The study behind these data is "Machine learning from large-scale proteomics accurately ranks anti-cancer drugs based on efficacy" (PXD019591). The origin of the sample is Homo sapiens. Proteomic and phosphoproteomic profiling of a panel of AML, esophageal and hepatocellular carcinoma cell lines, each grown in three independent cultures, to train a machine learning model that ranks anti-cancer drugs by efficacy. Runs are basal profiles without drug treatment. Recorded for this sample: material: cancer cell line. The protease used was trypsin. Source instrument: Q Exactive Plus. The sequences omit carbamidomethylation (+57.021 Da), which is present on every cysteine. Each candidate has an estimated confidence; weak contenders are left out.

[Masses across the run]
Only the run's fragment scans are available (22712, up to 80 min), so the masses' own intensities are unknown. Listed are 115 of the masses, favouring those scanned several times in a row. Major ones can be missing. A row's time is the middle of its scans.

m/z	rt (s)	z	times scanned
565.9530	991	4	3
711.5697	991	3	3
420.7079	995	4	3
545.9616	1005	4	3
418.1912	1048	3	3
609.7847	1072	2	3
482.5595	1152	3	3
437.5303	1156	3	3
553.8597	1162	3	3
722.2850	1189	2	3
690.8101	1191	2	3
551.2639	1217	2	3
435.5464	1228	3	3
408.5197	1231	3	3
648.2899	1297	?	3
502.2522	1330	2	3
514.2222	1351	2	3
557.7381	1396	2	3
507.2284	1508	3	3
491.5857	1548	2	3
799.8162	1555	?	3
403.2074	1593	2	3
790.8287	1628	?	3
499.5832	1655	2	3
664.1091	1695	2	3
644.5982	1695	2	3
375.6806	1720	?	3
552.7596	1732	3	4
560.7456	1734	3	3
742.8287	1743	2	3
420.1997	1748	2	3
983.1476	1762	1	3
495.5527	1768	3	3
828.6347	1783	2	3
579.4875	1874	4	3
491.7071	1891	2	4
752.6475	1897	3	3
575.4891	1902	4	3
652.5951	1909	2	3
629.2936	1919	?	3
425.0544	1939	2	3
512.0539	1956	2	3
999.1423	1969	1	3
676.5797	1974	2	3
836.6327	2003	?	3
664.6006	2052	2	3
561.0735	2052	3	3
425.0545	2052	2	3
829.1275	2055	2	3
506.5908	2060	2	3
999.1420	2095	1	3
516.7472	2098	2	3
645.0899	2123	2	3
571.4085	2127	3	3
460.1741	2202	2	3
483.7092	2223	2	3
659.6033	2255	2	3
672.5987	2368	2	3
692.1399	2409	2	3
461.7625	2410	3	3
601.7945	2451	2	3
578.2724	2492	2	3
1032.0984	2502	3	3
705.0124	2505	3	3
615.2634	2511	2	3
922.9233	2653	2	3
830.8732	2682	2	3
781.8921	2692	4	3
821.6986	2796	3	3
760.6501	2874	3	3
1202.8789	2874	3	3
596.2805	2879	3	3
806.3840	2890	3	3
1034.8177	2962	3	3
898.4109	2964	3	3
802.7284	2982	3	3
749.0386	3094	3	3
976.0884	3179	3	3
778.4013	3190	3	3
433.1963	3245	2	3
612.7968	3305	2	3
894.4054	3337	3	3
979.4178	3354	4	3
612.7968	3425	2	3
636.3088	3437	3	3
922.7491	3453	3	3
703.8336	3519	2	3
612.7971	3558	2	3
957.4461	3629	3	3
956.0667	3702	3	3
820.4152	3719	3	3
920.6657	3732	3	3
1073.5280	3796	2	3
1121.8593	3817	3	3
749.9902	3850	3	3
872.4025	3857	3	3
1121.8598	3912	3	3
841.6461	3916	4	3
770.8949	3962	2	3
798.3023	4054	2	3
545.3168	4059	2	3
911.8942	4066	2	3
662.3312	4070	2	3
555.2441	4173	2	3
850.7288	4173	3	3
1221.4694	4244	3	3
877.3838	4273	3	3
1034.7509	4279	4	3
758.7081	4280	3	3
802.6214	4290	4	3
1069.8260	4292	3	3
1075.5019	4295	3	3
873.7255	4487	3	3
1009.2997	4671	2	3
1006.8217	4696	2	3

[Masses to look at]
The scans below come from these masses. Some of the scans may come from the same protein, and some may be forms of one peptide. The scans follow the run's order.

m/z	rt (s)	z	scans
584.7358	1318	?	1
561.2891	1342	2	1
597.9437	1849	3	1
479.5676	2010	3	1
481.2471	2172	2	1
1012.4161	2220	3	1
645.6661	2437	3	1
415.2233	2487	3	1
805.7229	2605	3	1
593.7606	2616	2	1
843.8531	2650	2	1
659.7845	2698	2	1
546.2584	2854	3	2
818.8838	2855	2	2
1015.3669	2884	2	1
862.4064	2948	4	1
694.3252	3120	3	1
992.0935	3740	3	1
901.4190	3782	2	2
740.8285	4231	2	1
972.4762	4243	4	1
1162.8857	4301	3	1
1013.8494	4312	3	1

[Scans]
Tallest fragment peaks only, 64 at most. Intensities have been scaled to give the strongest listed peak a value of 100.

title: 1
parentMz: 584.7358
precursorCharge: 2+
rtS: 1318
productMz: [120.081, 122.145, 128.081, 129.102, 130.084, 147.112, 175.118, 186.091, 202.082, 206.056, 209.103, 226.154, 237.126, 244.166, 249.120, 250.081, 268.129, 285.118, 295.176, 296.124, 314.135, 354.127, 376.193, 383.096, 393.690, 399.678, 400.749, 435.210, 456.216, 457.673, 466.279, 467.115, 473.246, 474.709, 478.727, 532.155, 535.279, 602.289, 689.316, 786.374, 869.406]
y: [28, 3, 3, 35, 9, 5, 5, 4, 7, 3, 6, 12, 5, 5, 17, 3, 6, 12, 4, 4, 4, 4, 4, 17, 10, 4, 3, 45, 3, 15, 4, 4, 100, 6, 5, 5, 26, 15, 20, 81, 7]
Sequence: NST[Phospho]PSEPGSGR [99%]
From: Hepatoma-derived growth factor (HDGF, P51858)
Fragment assignments: 175.118 is y1, 202.082 is b2, 237.126 is y5++, 285.118 is b3-H3PO4, 296.124 is PSE-H2O internal, 314.135 is PSE internal, 376.193 is y4, 383.096 is b3, 393.690 is y8++, 435.210 is y9-H3PO4++, 456.216 is y5-NH3, 473.246 is y5, 478.727 is y10-H3PO4++, 602.289 is y6, 689.316 is y7, 786.374 is y8, 869.406 is y9-H3PO4

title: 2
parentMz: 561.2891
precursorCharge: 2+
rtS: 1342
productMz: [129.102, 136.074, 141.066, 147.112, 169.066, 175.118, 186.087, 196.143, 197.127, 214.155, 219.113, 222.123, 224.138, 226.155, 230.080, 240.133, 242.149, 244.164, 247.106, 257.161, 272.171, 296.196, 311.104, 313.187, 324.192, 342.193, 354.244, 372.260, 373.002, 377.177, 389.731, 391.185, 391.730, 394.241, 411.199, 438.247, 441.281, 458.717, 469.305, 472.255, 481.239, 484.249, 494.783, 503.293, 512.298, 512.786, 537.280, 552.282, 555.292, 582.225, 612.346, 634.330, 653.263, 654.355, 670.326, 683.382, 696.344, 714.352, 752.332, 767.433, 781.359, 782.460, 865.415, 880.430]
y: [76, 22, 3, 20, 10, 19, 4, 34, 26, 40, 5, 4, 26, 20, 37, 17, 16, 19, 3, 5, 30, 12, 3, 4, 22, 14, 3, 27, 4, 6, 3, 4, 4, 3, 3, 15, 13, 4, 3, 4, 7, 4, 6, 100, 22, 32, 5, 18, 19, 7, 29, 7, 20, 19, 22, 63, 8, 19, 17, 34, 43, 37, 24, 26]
Sequence: KQLVAGNS[Phospho]PK [99%]
From: Ribosomal RNA processing protein 36 homolog (RRP36, Q96EU6)
Fragment assignments: 129.102 is y1-H2O, 147.112 is y1, 226.155 is y2-H2O, 240.133 is b2-NH3, 244.164 is y2, 257.161 is b2, 313.187 is y3-H3PO4, 484.249 is y5-H3PO4, 512.298 is p-H3PO4++, 552.282 is p-H2O++, 582.225 is y5, 653.263 is y6, 654.355 is y7-H3PO4, 752.332 is y7, 767.433 is y8-H3PO4, 865.415 is y8

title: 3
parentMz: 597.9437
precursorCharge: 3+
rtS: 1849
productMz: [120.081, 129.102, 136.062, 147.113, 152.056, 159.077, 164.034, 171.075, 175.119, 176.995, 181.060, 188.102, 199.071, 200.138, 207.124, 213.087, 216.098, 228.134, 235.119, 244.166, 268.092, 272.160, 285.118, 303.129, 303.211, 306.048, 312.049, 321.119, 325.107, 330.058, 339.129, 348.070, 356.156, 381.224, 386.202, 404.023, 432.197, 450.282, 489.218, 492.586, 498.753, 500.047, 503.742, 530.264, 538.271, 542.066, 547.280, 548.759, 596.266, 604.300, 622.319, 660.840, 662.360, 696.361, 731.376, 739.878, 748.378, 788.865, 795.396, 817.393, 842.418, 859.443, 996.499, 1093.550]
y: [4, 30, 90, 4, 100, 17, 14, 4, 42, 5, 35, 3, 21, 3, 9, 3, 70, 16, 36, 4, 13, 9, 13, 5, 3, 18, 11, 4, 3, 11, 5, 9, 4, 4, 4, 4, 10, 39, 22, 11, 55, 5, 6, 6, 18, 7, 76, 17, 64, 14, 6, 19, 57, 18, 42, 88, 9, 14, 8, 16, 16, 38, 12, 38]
Sequence: SQSALNPHQS[Phospho]PDFKR [99%]
From: Mitogen-activated protein kinase kinase kinase 20 (MAP3K20, Q9NYL2)
Fragment assignments: 120.081 is F immonium, 159.077 is SA internal, 175.119 is y1, 188.102 is a2, 199.071 is b2-NH3, 200.138 is LN-CO internal, 207.124 is PH-CO internal, 213.087 is PD internal, 216.098 is b2, 228.134 is LN internal, 235.119 is PH internal, 272.160 is SAL internal, 285.118 is b3-H2O, 303.129 is b3, 303.211 is y2, 356.156 is b4-H2O, 386.202 is SALN internal, 450.282 is y3, 498.753 is y8-H3PO4++, 547.280 is y9-H3PO4++, 596.266 is y9++, 604.300 is y10-H3PO4++, 660.840 is y11-H3PO4++, 662.360 is y5, 696.361 is y12-H3PO4++, 731.376 is y6-H3PO4, 739.878 is y13-H3PO4++, 788.865 is y13++, 817.393 is b8-H2O, 859.443 is y7-H3PO4, 996.499 is y8-H3PO4, 1093.550 is y9-H3PO4

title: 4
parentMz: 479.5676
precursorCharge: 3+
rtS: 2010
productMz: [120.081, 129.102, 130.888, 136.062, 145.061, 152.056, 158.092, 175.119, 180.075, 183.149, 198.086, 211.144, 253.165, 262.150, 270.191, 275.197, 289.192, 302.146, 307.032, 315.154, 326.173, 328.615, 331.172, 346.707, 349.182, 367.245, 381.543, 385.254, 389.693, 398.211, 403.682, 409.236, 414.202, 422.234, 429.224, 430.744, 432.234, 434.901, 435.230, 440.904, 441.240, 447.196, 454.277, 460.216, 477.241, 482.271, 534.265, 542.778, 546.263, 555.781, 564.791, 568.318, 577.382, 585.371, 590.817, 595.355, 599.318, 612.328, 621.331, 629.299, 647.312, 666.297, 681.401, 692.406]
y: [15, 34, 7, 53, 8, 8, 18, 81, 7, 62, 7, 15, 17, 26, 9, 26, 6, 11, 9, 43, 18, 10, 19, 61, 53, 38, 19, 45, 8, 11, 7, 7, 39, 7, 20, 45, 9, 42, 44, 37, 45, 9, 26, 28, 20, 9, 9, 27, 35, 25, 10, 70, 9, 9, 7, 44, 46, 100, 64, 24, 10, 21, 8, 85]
Sequence: PLRPLDTS[Phospho]QSSR [85%]; alternatively PLRPLDT[Phospho]SQSSR [15%]
Positional isomers that this scan does not fully resolve.
From: E3 ubiquitin-protein ligase CBL (CBL, P22681)
Fragment assignments, assuming the first: 158.092 is y1-NH3, 175.119 is y1, 183.149 is a2, 211.144 is b2, 262.150 is y2, 289.192 is b5++, 326.173 is PLD internal, 331.172 is y3-H2O, 346.707 is b6++, 349.182 is y3, 367.245 is b3, 460.216 is y4-NH3, 477.241 is y4, 482.271 is RPLD internal, 546.263 is y5-H3PO4, 564.791 is y10-H3PO4++, 577.382 is b5, 621.331 is y11-H3PO4++, 647.312 is y6-H3PO4, 692.406 is b6

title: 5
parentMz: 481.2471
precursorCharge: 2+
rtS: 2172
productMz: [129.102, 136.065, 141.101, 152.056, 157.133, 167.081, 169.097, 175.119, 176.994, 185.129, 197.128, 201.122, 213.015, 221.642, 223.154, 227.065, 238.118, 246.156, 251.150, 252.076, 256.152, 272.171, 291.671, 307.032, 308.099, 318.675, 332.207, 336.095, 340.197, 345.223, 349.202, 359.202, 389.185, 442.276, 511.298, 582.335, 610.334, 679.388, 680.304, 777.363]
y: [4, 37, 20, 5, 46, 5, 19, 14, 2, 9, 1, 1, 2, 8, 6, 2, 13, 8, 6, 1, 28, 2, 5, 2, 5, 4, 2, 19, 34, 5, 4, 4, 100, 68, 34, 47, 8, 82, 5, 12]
Sequence: ALPAS[Phospho]PVAR [99%]
From: SH2 domain-containing protein 3C (SH2D3C, Q8N5H7)
Fragment assignments: 141.101 is PA-CO internal, 157.133 is a2, 169.097 is PA internal, 175.119 is y1, 185.129 is b2, 197.128 is PV internal, 221.642 is y4++, 246.156 is y2, 256.152 is y5-H3PO4++, 291.671 is y6-H3PO4++, 336.095 is PAS[Phospho] internal, 340.197 is y7-H3PO4++, 345.223 is y3, 389.185 is y7++, 442.276 is y4, 511.298 is y5-H3PO4, 582.335 is y6-H3PO4, 679.388 is y7-H3PO4, 680.304 is y6, 777.363 is y7

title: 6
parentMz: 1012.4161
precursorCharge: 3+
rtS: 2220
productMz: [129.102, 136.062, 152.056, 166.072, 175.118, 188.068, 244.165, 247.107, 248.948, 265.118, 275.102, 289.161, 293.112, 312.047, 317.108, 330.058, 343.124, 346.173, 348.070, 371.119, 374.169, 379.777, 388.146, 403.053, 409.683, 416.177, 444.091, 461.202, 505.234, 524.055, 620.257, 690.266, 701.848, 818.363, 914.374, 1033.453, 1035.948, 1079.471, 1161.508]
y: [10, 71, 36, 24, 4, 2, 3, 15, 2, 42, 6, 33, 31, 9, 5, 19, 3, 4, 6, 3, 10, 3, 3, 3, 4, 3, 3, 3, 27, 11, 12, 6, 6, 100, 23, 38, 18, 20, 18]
Sequence: EYVSNDAAQS[Phospho]DDEEKLQSQPTDTDGGR [65%]; alternatively EYVS[Phospho]NDAAQSDDEEKLQSQPTDTDGGR [25%]
Positional isomers that this scan does not fully resolve.
From: WD repeat-containing protein 44 (WDR44, Q5JSH3)
Fragment assignments, assuming the first: 175.118 is y1, 265.118 is a2, 275.102 is b2-H2O, 289.161 is y3, 293.112 is b2, 317.108 is SND internal, 374.169 is b3-H2O, 388.146 is SNDA internal, 409.683 is y8++, 416.177 is VSND internal, 461.202 is b4-H2O, 505.234 is y5, 620.257 is y6, 690.266 is b6-H2O, 701.848 is y13++, 818.363 is y8, 1033.453 is y10, 1161.508 is y11

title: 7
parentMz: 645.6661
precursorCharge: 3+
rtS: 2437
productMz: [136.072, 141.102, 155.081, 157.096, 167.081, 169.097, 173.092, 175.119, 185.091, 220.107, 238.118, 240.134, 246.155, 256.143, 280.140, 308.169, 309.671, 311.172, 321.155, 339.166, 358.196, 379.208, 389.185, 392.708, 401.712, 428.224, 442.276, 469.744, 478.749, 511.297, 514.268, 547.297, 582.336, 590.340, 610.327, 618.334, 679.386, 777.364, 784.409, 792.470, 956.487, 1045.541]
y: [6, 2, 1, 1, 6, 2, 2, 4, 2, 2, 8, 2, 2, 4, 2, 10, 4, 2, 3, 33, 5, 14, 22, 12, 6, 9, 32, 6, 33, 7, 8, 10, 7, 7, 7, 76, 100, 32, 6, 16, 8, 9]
Against scan 5, the neutral mass is about 973.50 Da heavier. The peaks in common include that scan's y1, y2, y4, y7 and y7++.
Sequence: VHAAPAAPSATALPAS[Phospho]PVAR [99%]
From: SH2 domain-containing protein 3C (SH2D3C, Q8N5H7)
Fragment assignments: 141.102 is AP-CO internal, 155.081 is AT-H2O internal, 157.096 is PS-CO internal, 167.081 is PS-H2O internal, 169.097 is AP internal, 173.092 is AT internal, 175.119 is y1, 185.091 is PS internal, 240.134 is AAP internal, 246.155 is y2, 280.140 is HAA internal, 308.169 is b3, 309.671 is b7++, 311.172 is AAPA internal, 358.196 is b8++, 379.208 is b4, 389.185 is y7++, 392.708 is b9-H2O++, 401.712 is b9++, 428.224 is b10-H2O++, 442.276 is y4, 478.749 is b11-H2O++, 511.297 is y5-H3PO4, 514.268 is b12-H2O++, 547.297 is b6, 582.336 is y6-H3PO4, 590.340 is a7, 618.334 is b7, 679.386 is y7-H3PO4, 777.364 is y7, 784.409 is b9-H2O, 792.470 is y8-H3PO4, 956.487 is b11-H2O, 1045.541 is b12

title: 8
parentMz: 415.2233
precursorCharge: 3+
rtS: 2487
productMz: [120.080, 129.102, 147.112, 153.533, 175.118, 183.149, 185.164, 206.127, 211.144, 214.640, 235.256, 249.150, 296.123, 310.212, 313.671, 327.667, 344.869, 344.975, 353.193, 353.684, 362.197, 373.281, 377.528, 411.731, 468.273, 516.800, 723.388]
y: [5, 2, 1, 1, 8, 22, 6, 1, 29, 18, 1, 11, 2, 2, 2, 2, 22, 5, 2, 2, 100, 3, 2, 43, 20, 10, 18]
Sequence: none found

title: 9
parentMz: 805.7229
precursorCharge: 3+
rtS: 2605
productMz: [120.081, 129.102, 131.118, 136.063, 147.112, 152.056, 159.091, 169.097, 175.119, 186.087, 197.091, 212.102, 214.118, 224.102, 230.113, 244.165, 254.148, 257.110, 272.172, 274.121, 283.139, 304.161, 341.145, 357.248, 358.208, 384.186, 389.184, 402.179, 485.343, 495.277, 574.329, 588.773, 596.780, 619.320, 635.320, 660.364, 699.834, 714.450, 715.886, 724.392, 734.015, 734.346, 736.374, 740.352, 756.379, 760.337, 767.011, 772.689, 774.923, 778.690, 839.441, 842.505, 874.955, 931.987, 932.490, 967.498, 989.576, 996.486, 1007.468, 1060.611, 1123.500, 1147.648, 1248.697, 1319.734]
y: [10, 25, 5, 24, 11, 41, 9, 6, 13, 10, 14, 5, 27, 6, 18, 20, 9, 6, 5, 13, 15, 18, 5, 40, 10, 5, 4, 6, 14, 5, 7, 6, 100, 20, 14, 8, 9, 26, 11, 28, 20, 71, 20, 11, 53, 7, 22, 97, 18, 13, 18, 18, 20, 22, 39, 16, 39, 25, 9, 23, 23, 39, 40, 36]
Sequence: VNS[Phospho]TANAETQATSAFQTQKPLK [90%]; alternatively VNST[Phospho]ANAETQATSAFQTQKPLK [10%]
Positional isomers that this scan does not fully resolve.
From: Retinoblastoma-associated protein (RB1, P06400)
Fragment assignments, assuming the first: 120.081 is F immonium, 129.102 is y1-H2O, 147.112 is y1, 197.091 is b2-NH3, 214.118 is b2, 283.139 is b3-H3PO4, 357.248 is y3, 358.208 is TQK internal, 384.186 is b4-H3PO4, 485.343 is y4, 574.329 is y10++, 660.364 is y12++, 714.450 is y6, 715.886 is y13-NH3++, 724.392 is y13++, 774.923 is y14++, 839.441 is y15++, 842.505 is y7, 874.955 is y16++, 931.987 is y17++, 932.490 is y17++ isotope, 967.498 is y18++, 989.576 is y8, 1060.611 is y9, 1147.648 is y10, 1248.697 is y11, 1319.734 is y12

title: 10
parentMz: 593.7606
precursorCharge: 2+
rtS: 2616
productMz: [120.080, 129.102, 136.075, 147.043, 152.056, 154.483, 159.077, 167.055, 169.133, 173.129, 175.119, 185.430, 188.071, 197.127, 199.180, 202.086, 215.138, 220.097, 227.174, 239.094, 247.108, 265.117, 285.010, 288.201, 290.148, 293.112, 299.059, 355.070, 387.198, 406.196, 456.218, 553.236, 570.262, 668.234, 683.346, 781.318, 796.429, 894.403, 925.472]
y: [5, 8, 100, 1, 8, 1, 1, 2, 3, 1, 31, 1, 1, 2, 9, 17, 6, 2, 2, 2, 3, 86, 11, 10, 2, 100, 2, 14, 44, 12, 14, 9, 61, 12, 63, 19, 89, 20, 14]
Sequence: YEILNS[Phospho]PDR [99%]
From: 14-3-3 protein epsilon (YWHAE, P62258)
Fragment assignments: 136.075 is Y immonium, 175.119 is y1, 199.180 is IL-CO internal, 227.174 is IL internal, 265.117 is a2, 290.148 is y2, 293.112 is b2, 387.198 is y3, 406.196 is b3, 456.218 is y4-H3PO4, 570.262 is y5-H3PO4, 668.234 is y5, 683.346 is y6-H3PO4, 781.318 is y6, 796.429 is y7-H3PO4, 894.403 is y7, 925.472 is y8-H3PO4

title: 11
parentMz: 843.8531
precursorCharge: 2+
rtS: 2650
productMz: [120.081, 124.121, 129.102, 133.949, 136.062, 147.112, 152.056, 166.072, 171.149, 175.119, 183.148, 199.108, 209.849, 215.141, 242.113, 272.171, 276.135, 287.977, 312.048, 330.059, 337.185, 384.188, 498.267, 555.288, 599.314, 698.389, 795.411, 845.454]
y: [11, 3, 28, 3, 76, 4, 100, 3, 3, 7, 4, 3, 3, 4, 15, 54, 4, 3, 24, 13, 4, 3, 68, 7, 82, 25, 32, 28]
Sequence: ASTAS[Phospho]DNDFVTPEPR [80%]; alternatively AST[Phospho]ASDNDFVTPEPR [5%]
Positional isomers that this scan does not fully resolve.
From: Condensin complex subunit 1 (NCAPD2, Q15021)
Fragment assignments, assuming the first: 120.081 is F immonium, 175.119 is y1, 199.108 is TP internal, 242.113 is b3-H2O, 272.171 is y2, 384.188 is y3-NH3, 498.267 is y4, 599.314 is y5, 698.389 is y6, 845.454 is y7

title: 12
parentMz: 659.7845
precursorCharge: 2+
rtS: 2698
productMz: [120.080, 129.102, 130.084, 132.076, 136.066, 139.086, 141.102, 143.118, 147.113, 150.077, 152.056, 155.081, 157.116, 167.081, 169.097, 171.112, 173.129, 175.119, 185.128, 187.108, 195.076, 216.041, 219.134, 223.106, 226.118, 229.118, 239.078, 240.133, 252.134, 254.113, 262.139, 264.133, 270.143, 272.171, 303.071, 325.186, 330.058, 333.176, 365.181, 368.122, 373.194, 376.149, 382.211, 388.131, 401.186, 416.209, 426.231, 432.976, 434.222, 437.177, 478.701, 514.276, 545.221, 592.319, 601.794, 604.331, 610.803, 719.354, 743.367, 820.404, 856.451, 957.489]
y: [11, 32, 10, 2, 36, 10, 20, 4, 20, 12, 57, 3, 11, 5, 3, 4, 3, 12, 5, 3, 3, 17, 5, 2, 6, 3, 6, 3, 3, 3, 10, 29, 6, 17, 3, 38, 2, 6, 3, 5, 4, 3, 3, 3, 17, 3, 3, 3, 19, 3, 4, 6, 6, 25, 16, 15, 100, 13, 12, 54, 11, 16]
Sequence: SVT[Phospho]MTDGLTADK [60%]; alternatively S[Phospho]VTMTDGLTADK [35%]
Positional isomers that this scan does not fully resolve.
From: SH2 domain-containing protein 3C (SH2D3C, Q8N5H7)
Fragment assignments, assuming the first: 129.102 is y1-H2O, 130.084 is y1-NH3, 147.113 is y1, 169.097 is b2-H2O, 187.108 is b2, 262.139 is y2, 270.143 is b3-H3PO4, 333.176 is y3, 368.122 is b3, 401.186 is b4-H3PO4, 416.209 is y4-H2O, 434.222 is y4, 604.331 is y6, 610.803 is p-H3PO4++, 719.354 is y7, 820.404 is y8

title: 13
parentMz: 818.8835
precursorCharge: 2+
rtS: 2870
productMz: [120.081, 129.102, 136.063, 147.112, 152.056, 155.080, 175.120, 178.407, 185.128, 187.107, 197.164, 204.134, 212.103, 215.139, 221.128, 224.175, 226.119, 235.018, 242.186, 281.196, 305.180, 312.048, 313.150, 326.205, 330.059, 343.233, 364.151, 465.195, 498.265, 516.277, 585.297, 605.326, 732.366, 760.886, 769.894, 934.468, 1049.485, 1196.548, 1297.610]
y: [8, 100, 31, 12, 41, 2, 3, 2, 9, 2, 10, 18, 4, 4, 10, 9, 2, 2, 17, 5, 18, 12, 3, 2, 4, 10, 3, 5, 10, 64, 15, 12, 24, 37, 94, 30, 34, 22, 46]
Sequence: KLTFDTTFS[Phospho]PNTGK [99%]
From: Non-selective voltage-gated ion channel VDAC2 (VDAC2, P45880)
Fragment assignments: 120.081 is F immonium, 129.102 is y1-H2O, 147.112 is y1, 187.107 is y2-NH3, 204.134 is y2, 212.103 is PN internal, 215.139 is LT internal, 224.175 is b2-H2O, 242.186 is b2, 305.180 is y3, 313.150 is PNT internal, 326.205 is b3-NH3, 343.233 is b3, 364.151 is TFD internal, 465.195 is TFDT internal, 498.265 is y5-H2O, 516.277 is y5, 585.297 is y6-H3PO4, 605.326 is b5, 732.366 is y7-H3PO4, 769.894 is p-H3PO4++, 934.468 is y9-H3PO4, 1049.485 is y10-H3PO4, 1196.548 is y11-H3PO4, 1297.610 is y12-H3PO4

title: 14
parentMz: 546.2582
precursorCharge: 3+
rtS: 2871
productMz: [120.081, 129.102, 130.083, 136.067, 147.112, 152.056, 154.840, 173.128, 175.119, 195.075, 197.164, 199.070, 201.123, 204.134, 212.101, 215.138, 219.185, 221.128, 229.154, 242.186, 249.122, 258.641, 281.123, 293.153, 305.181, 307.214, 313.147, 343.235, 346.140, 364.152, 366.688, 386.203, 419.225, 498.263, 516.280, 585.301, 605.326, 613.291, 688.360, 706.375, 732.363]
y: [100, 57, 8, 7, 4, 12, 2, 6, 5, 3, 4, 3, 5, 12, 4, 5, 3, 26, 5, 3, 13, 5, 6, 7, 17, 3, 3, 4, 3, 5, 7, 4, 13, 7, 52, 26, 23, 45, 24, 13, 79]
Same neutral mass as scan 13, at another charge and at about the same time. Shared peaks include scan 13's b2, b3, b5, y1, y2, y3 and y5.
Sequence: KLTFDTTFS[Phospho]PNTGK [99%]
From: Non-selective voltage-gated ion channel VDAC2 (VDAC2, P45880)
Fragment assignments: 120.081 is F immonium, 129.102 is y1-H2O, 147.112 is y1, 204.134 is y2, 212.101 is PN internal, 215.138 is LT internal, 221.128 is TF-CO internal, 242.186 is b2, 249.122 is TF internal, 258.641 is y5++, 293.153 is y6-H3PO4++, 305.181 is y3, 313.147 is PNT internal, 343.235 is b3, 346.140 is TFD-H2O internal, 364.152 is TFD internal, 366.688 is y7-H3PO4++, 419.225 is y4, 498.263 is y5-H2O, 516.280 is y5, 585.301 is y6-H3PO4, 605.326 is b5, 688.360 is b6-H2O, 706.375 is b6, 732.363 is y7-H3PO4

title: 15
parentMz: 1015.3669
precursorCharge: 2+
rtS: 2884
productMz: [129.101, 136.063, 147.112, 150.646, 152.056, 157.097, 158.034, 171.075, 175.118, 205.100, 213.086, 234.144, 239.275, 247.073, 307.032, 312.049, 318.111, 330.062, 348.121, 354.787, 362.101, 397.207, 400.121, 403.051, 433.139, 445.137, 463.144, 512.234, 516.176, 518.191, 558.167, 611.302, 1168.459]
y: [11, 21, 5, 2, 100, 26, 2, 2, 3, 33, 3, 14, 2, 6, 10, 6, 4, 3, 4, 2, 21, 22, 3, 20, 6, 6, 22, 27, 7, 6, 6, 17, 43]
Sequence: TMDDMAVDS[Phospho]DEEVDYSK [99%]
From: Protein Red (IK, Q13123)
Fragment assignments: 129.101 is y1-H2O, 147.112 is y1, 205.100 is a2, 234.144 is y2, 247.073 is MD internal, 318.111 is DMA internal, 348.121 is b3, 362.101 is MDD internal, 397.207 is y3, 433.139 is DDMA internal, 445.137 is b4-H2O, 463.144 is b4, 512.234 is y4, 611.302 is y5, 1168.459 is y10-H3PO4

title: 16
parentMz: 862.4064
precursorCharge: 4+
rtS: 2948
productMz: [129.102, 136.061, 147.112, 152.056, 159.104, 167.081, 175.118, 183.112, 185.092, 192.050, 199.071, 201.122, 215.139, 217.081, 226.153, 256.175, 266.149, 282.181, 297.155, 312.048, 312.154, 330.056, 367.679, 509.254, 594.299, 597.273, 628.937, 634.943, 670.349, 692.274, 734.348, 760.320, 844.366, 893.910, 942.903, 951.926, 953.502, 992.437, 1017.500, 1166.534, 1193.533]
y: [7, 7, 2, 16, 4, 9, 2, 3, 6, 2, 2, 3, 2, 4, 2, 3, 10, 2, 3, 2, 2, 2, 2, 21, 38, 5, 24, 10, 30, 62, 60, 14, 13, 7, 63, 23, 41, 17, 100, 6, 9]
Sequence: RVS[Phospho]GPDPKPGSNCSPAQSVLSEVPSVPTNGM[Oxidation]AK [90%]
From: Ubiquitin-like modifier-activating enzyme 1 (UBA1, P22314)
Fragment assignments: 129.102 is y1-H2O, 147.112 is y1, 167.081 is SP-H2O internal, 185.092 is SP internal, 199.071 is SE-H2O internal, 201.122 is y2-NH3, 217.081 is SE internal, 226.153 is PK internal, 256.175 is b2, 297.155 is PAQ internal, 367.679 is y7++, 509.254 is y10++, 594.299 is b6-H3PO4, 634.943 is b18+++, 670.349 is y7-CH4SO, 692.274 is b6, 734.348 is y7, 760.320 is b14++, 844.366 is b16++, 942.903 is b18-H2O++, 953.502 is y10-CH4SO, 992.437 is b19-H2O++, 1017.500 is y10

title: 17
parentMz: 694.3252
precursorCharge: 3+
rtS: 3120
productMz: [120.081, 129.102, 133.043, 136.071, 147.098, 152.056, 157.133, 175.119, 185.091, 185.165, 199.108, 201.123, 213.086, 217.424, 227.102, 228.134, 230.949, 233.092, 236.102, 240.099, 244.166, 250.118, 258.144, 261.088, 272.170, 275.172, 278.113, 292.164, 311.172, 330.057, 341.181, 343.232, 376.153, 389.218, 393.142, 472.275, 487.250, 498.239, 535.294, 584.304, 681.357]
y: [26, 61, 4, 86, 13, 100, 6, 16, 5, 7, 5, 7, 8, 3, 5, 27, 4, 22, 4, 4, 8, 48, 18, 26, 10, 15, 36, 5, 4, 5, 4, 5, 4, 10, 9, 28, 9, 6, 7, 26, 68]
Sequence: NYDPYKPLDIT[Phospho]PPPDQK [80%]; alternatively NYDPY[Phospho]KPLDITPPPDQK [10%]
Positional isomers that this scan does not fully resolve.
From: Protein mono-ADP-ribosyltransferase PARP4 (PARP4, Q9UKK3)
Fragment assignments, assuming the first: 129.102 is y1-H2O, 250.118 is a2, 258.144 is y2-NH3, 261.088 is b2-NH3, 275.172 is y2, 278.113 is b2, 292.164 is PPP internal, 341.181 is y6++, 376.153 is YDP internal, 389.218 is PYK internal, 393.142 is b3, 487.250 is y4, 584.304 is y5, 681.357 is y6

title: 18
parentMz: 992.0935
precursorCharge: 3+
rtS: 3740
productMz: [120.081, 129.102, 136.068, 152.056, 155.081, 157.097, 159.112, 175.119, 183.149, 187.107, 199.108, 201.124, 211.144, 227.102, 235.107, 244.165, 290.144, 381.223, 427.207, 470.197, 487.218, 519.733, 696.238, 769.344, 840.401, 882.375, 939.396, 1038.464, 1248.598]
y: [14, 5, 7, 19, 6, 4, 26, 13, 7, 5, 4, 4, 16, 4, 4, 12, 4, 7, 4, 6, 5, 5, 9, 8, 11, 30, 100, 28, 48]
Sequence: LGSTFSLDTSMSMNSS[Phospho]PLVGPECDHPK [30%]; alternatively LGSTFS[Phospho]LDTSMSMNSSPLVGPECDHPK [5%]; alternatively LGSTFSLDTSMS[Phospho]MNSSPLVGPECDHPK [5%]; alternatively LGS[Phospho]TFSLDTSMSMNSSPLVGPECDHPK [5%]
Positional isomers that this scan does not fully resolve.
From: E3 ubiquitin-protein ligase CBL (CBL, P22681), if the peptide is right
Fragment assignments, assuming the first: 120.081 is F immonium, 129.102 is y1-H2O, 155.081 is GP internal, 157.097 is VG internal, 183.149 is PL-CO internal, 199.108 is PE-CO internal, 201.124 is SL internal, 211.144 is PL internal, 227.102 is PE internal, 235.107 is FS internal, 244.165 is y2, 381.223 is y3, 470.197 is y8++, 519.733 is y9++, 882.375 is y7, 939.396 is y8, 1038.464 is y9, 1248.598 is y11

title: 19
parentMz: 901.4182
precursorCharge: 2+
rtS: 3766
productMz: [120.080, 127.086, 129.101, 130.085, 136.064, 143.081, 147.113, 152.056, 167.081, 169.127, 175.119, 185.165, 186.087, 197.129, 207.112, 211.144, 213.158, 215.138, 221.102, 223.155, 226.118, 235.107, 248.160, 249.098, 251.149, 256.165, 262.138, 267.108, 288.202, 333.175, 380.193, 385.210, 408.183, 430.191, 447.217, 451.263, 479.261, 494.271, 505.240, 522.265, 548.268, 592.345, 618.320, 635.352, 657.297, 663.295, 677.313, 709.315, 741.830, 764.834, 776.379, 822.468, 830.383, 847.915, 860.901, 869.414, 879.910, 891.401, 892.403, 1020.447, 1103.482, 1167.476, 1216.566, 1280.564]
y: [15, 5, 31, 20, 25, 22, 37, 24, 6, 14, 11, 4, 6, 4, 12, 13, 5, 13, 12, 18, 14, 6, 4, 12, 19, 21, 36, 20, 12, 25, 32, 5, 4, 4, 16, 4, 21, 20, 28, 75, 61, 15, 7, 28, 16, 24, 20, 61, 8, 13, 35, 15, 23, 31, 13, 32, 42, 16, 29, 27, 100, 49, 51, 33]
Sequence: [Carbamyl]-VIEHIM[Oxidation]EDLDTNADK [90%]
From: Protein S100-A9 (S100A9, P06702)
Fragment assignments: 129.101 is y1-H2O, 130.085 is y1-NH3, 143.081 is b1, 147.113 is y1, 186.087 is NA internal, 223.155 is HI-CO internal, 249.098 is EH-H2O internal, 251.149 is HI internal, 256.165 is b2, 262.138 is y2, 267.108 is EH internal, 333.175 is y3, 380.193 is IEH internal, 385.210 is b3, 430.191 is y4-NH3, 447.217 is y4, 494.271 is a4, 522.265 is b4, 548.268 is y5, 635.352 is b5, 663.295 is y6, 677.313 is y12-CH4SO++, 709.315 is y12++, 764.834 is y13-H2O++, 776.379 is y7, 830.383 is y14++, 869.414 is p-CH4SO++, 891.401 is y8, 892.403 is p-H2O++, 1020.447 is y9, 1103.482 is y10-CH4SO, 1167.476 is y10, 1216.566 is y11-CH4SO, 1280.564 is y11

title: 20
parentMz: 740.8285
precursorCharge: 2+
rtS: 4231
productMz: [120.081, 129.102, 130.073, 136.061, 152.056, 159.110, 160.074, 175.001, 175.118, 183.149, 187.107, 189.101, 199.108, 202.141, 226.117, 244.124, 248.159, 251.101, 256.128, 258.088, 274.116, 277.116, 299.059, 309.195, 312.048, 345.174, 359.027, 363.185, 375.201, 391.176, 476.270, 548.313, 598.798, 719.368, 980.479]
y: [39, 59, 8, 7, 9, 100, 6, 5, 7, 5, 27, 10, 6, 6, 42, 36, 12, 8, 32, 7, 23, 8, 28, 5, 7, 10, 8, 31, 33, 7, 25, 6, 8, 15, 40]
Sequence: SVS[Phospho]FGGFGWIDKT [95%]
From: Rap1 GTPase-activating protein 2 (RAP1GAP2, Q684P5)
Fragment assignments: 120.081 is F immonium, 159.110 is a2, 187.107 is b2, 248.159 is y2, 256.128 is b3-H3PO4, 345.174 is y3-H2O, 363.185 is y3, 391.176 is FGW internal, 476.270 is y4, 719.368 is y6, 980.479 is y9

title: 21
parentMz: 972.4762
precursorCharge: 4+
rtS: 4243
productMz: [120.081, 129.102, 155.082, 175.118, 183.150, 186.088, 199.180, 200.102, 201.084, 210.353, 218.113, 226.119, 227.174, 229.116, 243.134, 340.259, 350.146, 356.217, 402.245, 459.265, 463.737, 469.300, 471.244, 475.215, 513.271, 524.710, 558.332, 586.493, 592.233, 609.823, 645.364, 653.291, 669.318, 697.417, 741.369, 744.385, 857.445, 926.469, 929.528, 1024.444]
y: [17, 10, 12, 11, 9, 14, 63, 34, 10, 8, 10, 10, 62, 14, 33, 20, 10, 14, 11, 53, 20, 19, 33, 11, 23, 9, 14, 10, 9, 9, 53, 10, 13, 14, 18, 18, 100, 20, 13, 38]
Sequence: LILELDPTFEPIPTHM[Oxidation]NALGSQANGSVS[Phospho]PDSVGGGLR with an M+1 precursor [85%]
From: Tensin-3 (TNS3, Q68CZ2)
Fragment assignments: 120.081 is F immonium, 175.118 is y1, 186.088 is NA internal, 199.180 is a2, 200.102 is QA internal, 227.174 is b2, 229.116 is LD internal, 243.134 is LE internal, 340.259 is b3, 356.217 is ILE internal, 402.245 is y4, 459.265 is y5, 463.737 is y10-H3PO4++, 469.300 is b4, 471.244 is LELD internal, 475.215 is PTFE internal, 513.271 is y11-H3PO4++, 558.332 is y6, 645.364 is y7, 697.417 is b6, 857.445 is y9, 926.469 is y10-H3PO4, 1024.444 is y10

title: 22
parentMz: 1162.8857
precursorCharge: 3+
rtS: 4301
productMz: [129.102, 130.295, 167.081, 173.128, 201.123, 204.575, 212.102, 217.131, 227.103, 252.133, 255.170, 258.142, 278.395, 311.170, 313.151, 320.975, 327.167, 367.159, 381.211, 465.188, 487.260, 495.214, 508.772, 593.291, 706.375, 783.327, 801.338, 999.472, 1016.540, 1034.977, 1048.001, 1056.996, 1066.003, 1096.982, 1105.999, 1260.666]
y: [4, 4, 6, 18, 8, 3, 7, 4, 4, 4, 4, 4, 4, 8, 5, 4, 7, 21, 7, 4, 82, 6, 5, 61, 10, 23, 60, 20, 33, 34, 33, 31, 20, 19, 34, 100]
Sequence: SLGSVS[Phospho]PSSSGFSSPHSGSTISIPFPNVLPDFSK [20%]; alternatively SLGSVSPSSSGFSS[Phospho]PHSGSTISIPFPNVLPDFSK [10%]; alternatively SLGSVSPSSSGFSSPHSGSTIS[Phospho]IPFPNVLPDFSK [5%]; alternatively SLGS[Phospho]VSPSSSGFSSPHSGSTISIPFPNVLPDFSK [5%]
Positional isomers that this scan does not fully resolve.
From: Tensin-3 (TNS3, Q68CZ2), if the peptide is right
Fragment assignments, assuming the first: 129.102 is y1-H2O, 173.128 is a2, 201.123 is b2, 258.142 is b3, 311.170 is PNV internal, 327.167 is b4-H2O, 381.211 is y3, 508.772 is y9++, 593.291 is y5, 706.375 is y6, 1016.540 is y9, 1260.666 is y11

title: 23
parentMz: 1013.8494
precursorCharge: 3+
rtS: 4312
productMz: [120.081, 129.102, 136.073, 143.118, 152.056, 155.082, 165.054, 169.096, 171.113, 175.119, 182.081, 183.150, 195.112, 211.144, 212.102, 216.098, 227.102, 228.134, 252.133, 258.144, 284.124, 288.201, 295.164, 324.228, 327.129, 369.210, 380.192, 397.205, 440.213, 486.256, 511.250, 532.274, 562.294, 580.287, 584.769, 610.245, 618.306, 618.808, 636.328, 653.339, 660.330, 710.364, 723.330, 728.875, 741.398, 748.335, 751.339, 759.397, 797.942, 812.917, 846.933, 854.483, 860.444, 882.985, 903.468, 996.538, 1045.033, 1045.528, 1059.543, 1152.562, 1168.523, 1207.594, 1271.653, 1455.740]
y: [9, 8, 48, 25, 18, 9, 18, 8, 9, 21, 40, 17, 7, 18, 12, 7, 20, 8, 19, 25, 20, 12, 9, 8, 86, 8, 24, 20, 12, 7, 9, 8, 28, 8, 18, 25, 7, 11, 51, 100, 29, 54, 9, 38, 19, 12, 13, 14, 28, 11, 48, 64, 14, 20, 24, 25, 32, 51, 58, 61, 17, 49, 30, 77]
Sequence: unassigned

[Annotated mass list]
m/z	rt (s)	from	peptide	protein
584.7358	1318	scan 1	NST[Phospho]PSEPGSGR	HDGF
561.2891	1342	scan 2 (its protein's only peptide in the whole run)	KQLVAGNS[Phospho]PK	RRP36 (rests on one peptide)
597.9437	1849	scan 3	SQSALNPHQS[Phospho]PDFKR	MAP3K20
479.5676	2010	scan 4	PLRPLDTS[Phospho]QSSR (site uncertain)	CBL
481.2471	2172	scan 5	ALPAS[Phospho]PVAR	SH2D3C
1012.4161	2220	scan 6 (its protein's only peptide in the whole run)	EYVSNDAAQS[Phospho]DDEEKLQSQPTDTDGGR (site uncertain)	WDR44 (rests on one peptide)
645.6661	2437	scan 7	VHAAPAAPSATALPAS[Phospho]PVAR	SH2D3C
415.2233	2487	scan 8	no label	-
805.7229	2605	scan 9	VNS[Phospho]TANAETQATSAFQTQKPLK (site uncertain)	RB1
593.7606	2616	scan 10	YEILNS[Phospho]PDR	YWHAE
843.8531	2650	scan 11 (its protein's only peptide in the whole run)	ASTAS[Phospho]DNDFVTPEPR (site uncertain)	NCAPD2 (rests on one peptide)
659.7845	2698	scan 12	SVT[Phospho]MTDGLTADK (site uncertain)	SH2D3C
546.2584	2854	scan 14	KLTFDTTFS[Phospho]PNTGK	VDAC2
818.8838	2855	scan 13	KLTFDTTFS[Phospho]PNTGK	VDAC2
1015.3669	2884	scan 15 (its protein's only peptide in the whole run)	TMDDMAVDS[Phospho]DEEVDYSK	IK (rests on one peptide)
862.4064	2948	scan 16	RVS[Phospho]GPDPKPGSNCSPAQSVLSEVPSVPTNGM[Oxidation]AK	UBA1
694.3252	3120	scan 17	NYDPYKPLDIT[Phospho]PPPDQK (site uncertain)	PARP4
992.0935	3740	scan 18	LGSTFSLDTSMSMNSS[Phospho]PLVGPECDHPK (only a guess)	CBL, if the peptide is right
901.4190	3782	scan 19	[Carbamyl]-VIEHIM[Oxidation]EDLDTNADK	S100A9
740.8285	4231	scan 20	SVS[Phospho]FGGFGWIDKT	RAP1GAP2
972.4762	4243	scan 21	LILELDPTFEPIPTHM[Oxidation]NALGSQANGSVS[Phospho]PDSVGGGLR with an M+1 precursor	TNS3
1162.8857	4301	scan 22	SLGSVS[Phospho]PSSSGFSSPHSGSTISIPFPNVLPDFSK (only a guess)	TNS3, if the peptide is right
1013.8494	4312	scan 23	no label	-

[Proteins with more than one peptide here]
- Scans 5, 7 and 12: 3 peptides of SH2 domain-containing protein 3C (SH2D3C, Q8N5H7). These scans cover residues 359-370 and 425-444 of its 860 residues.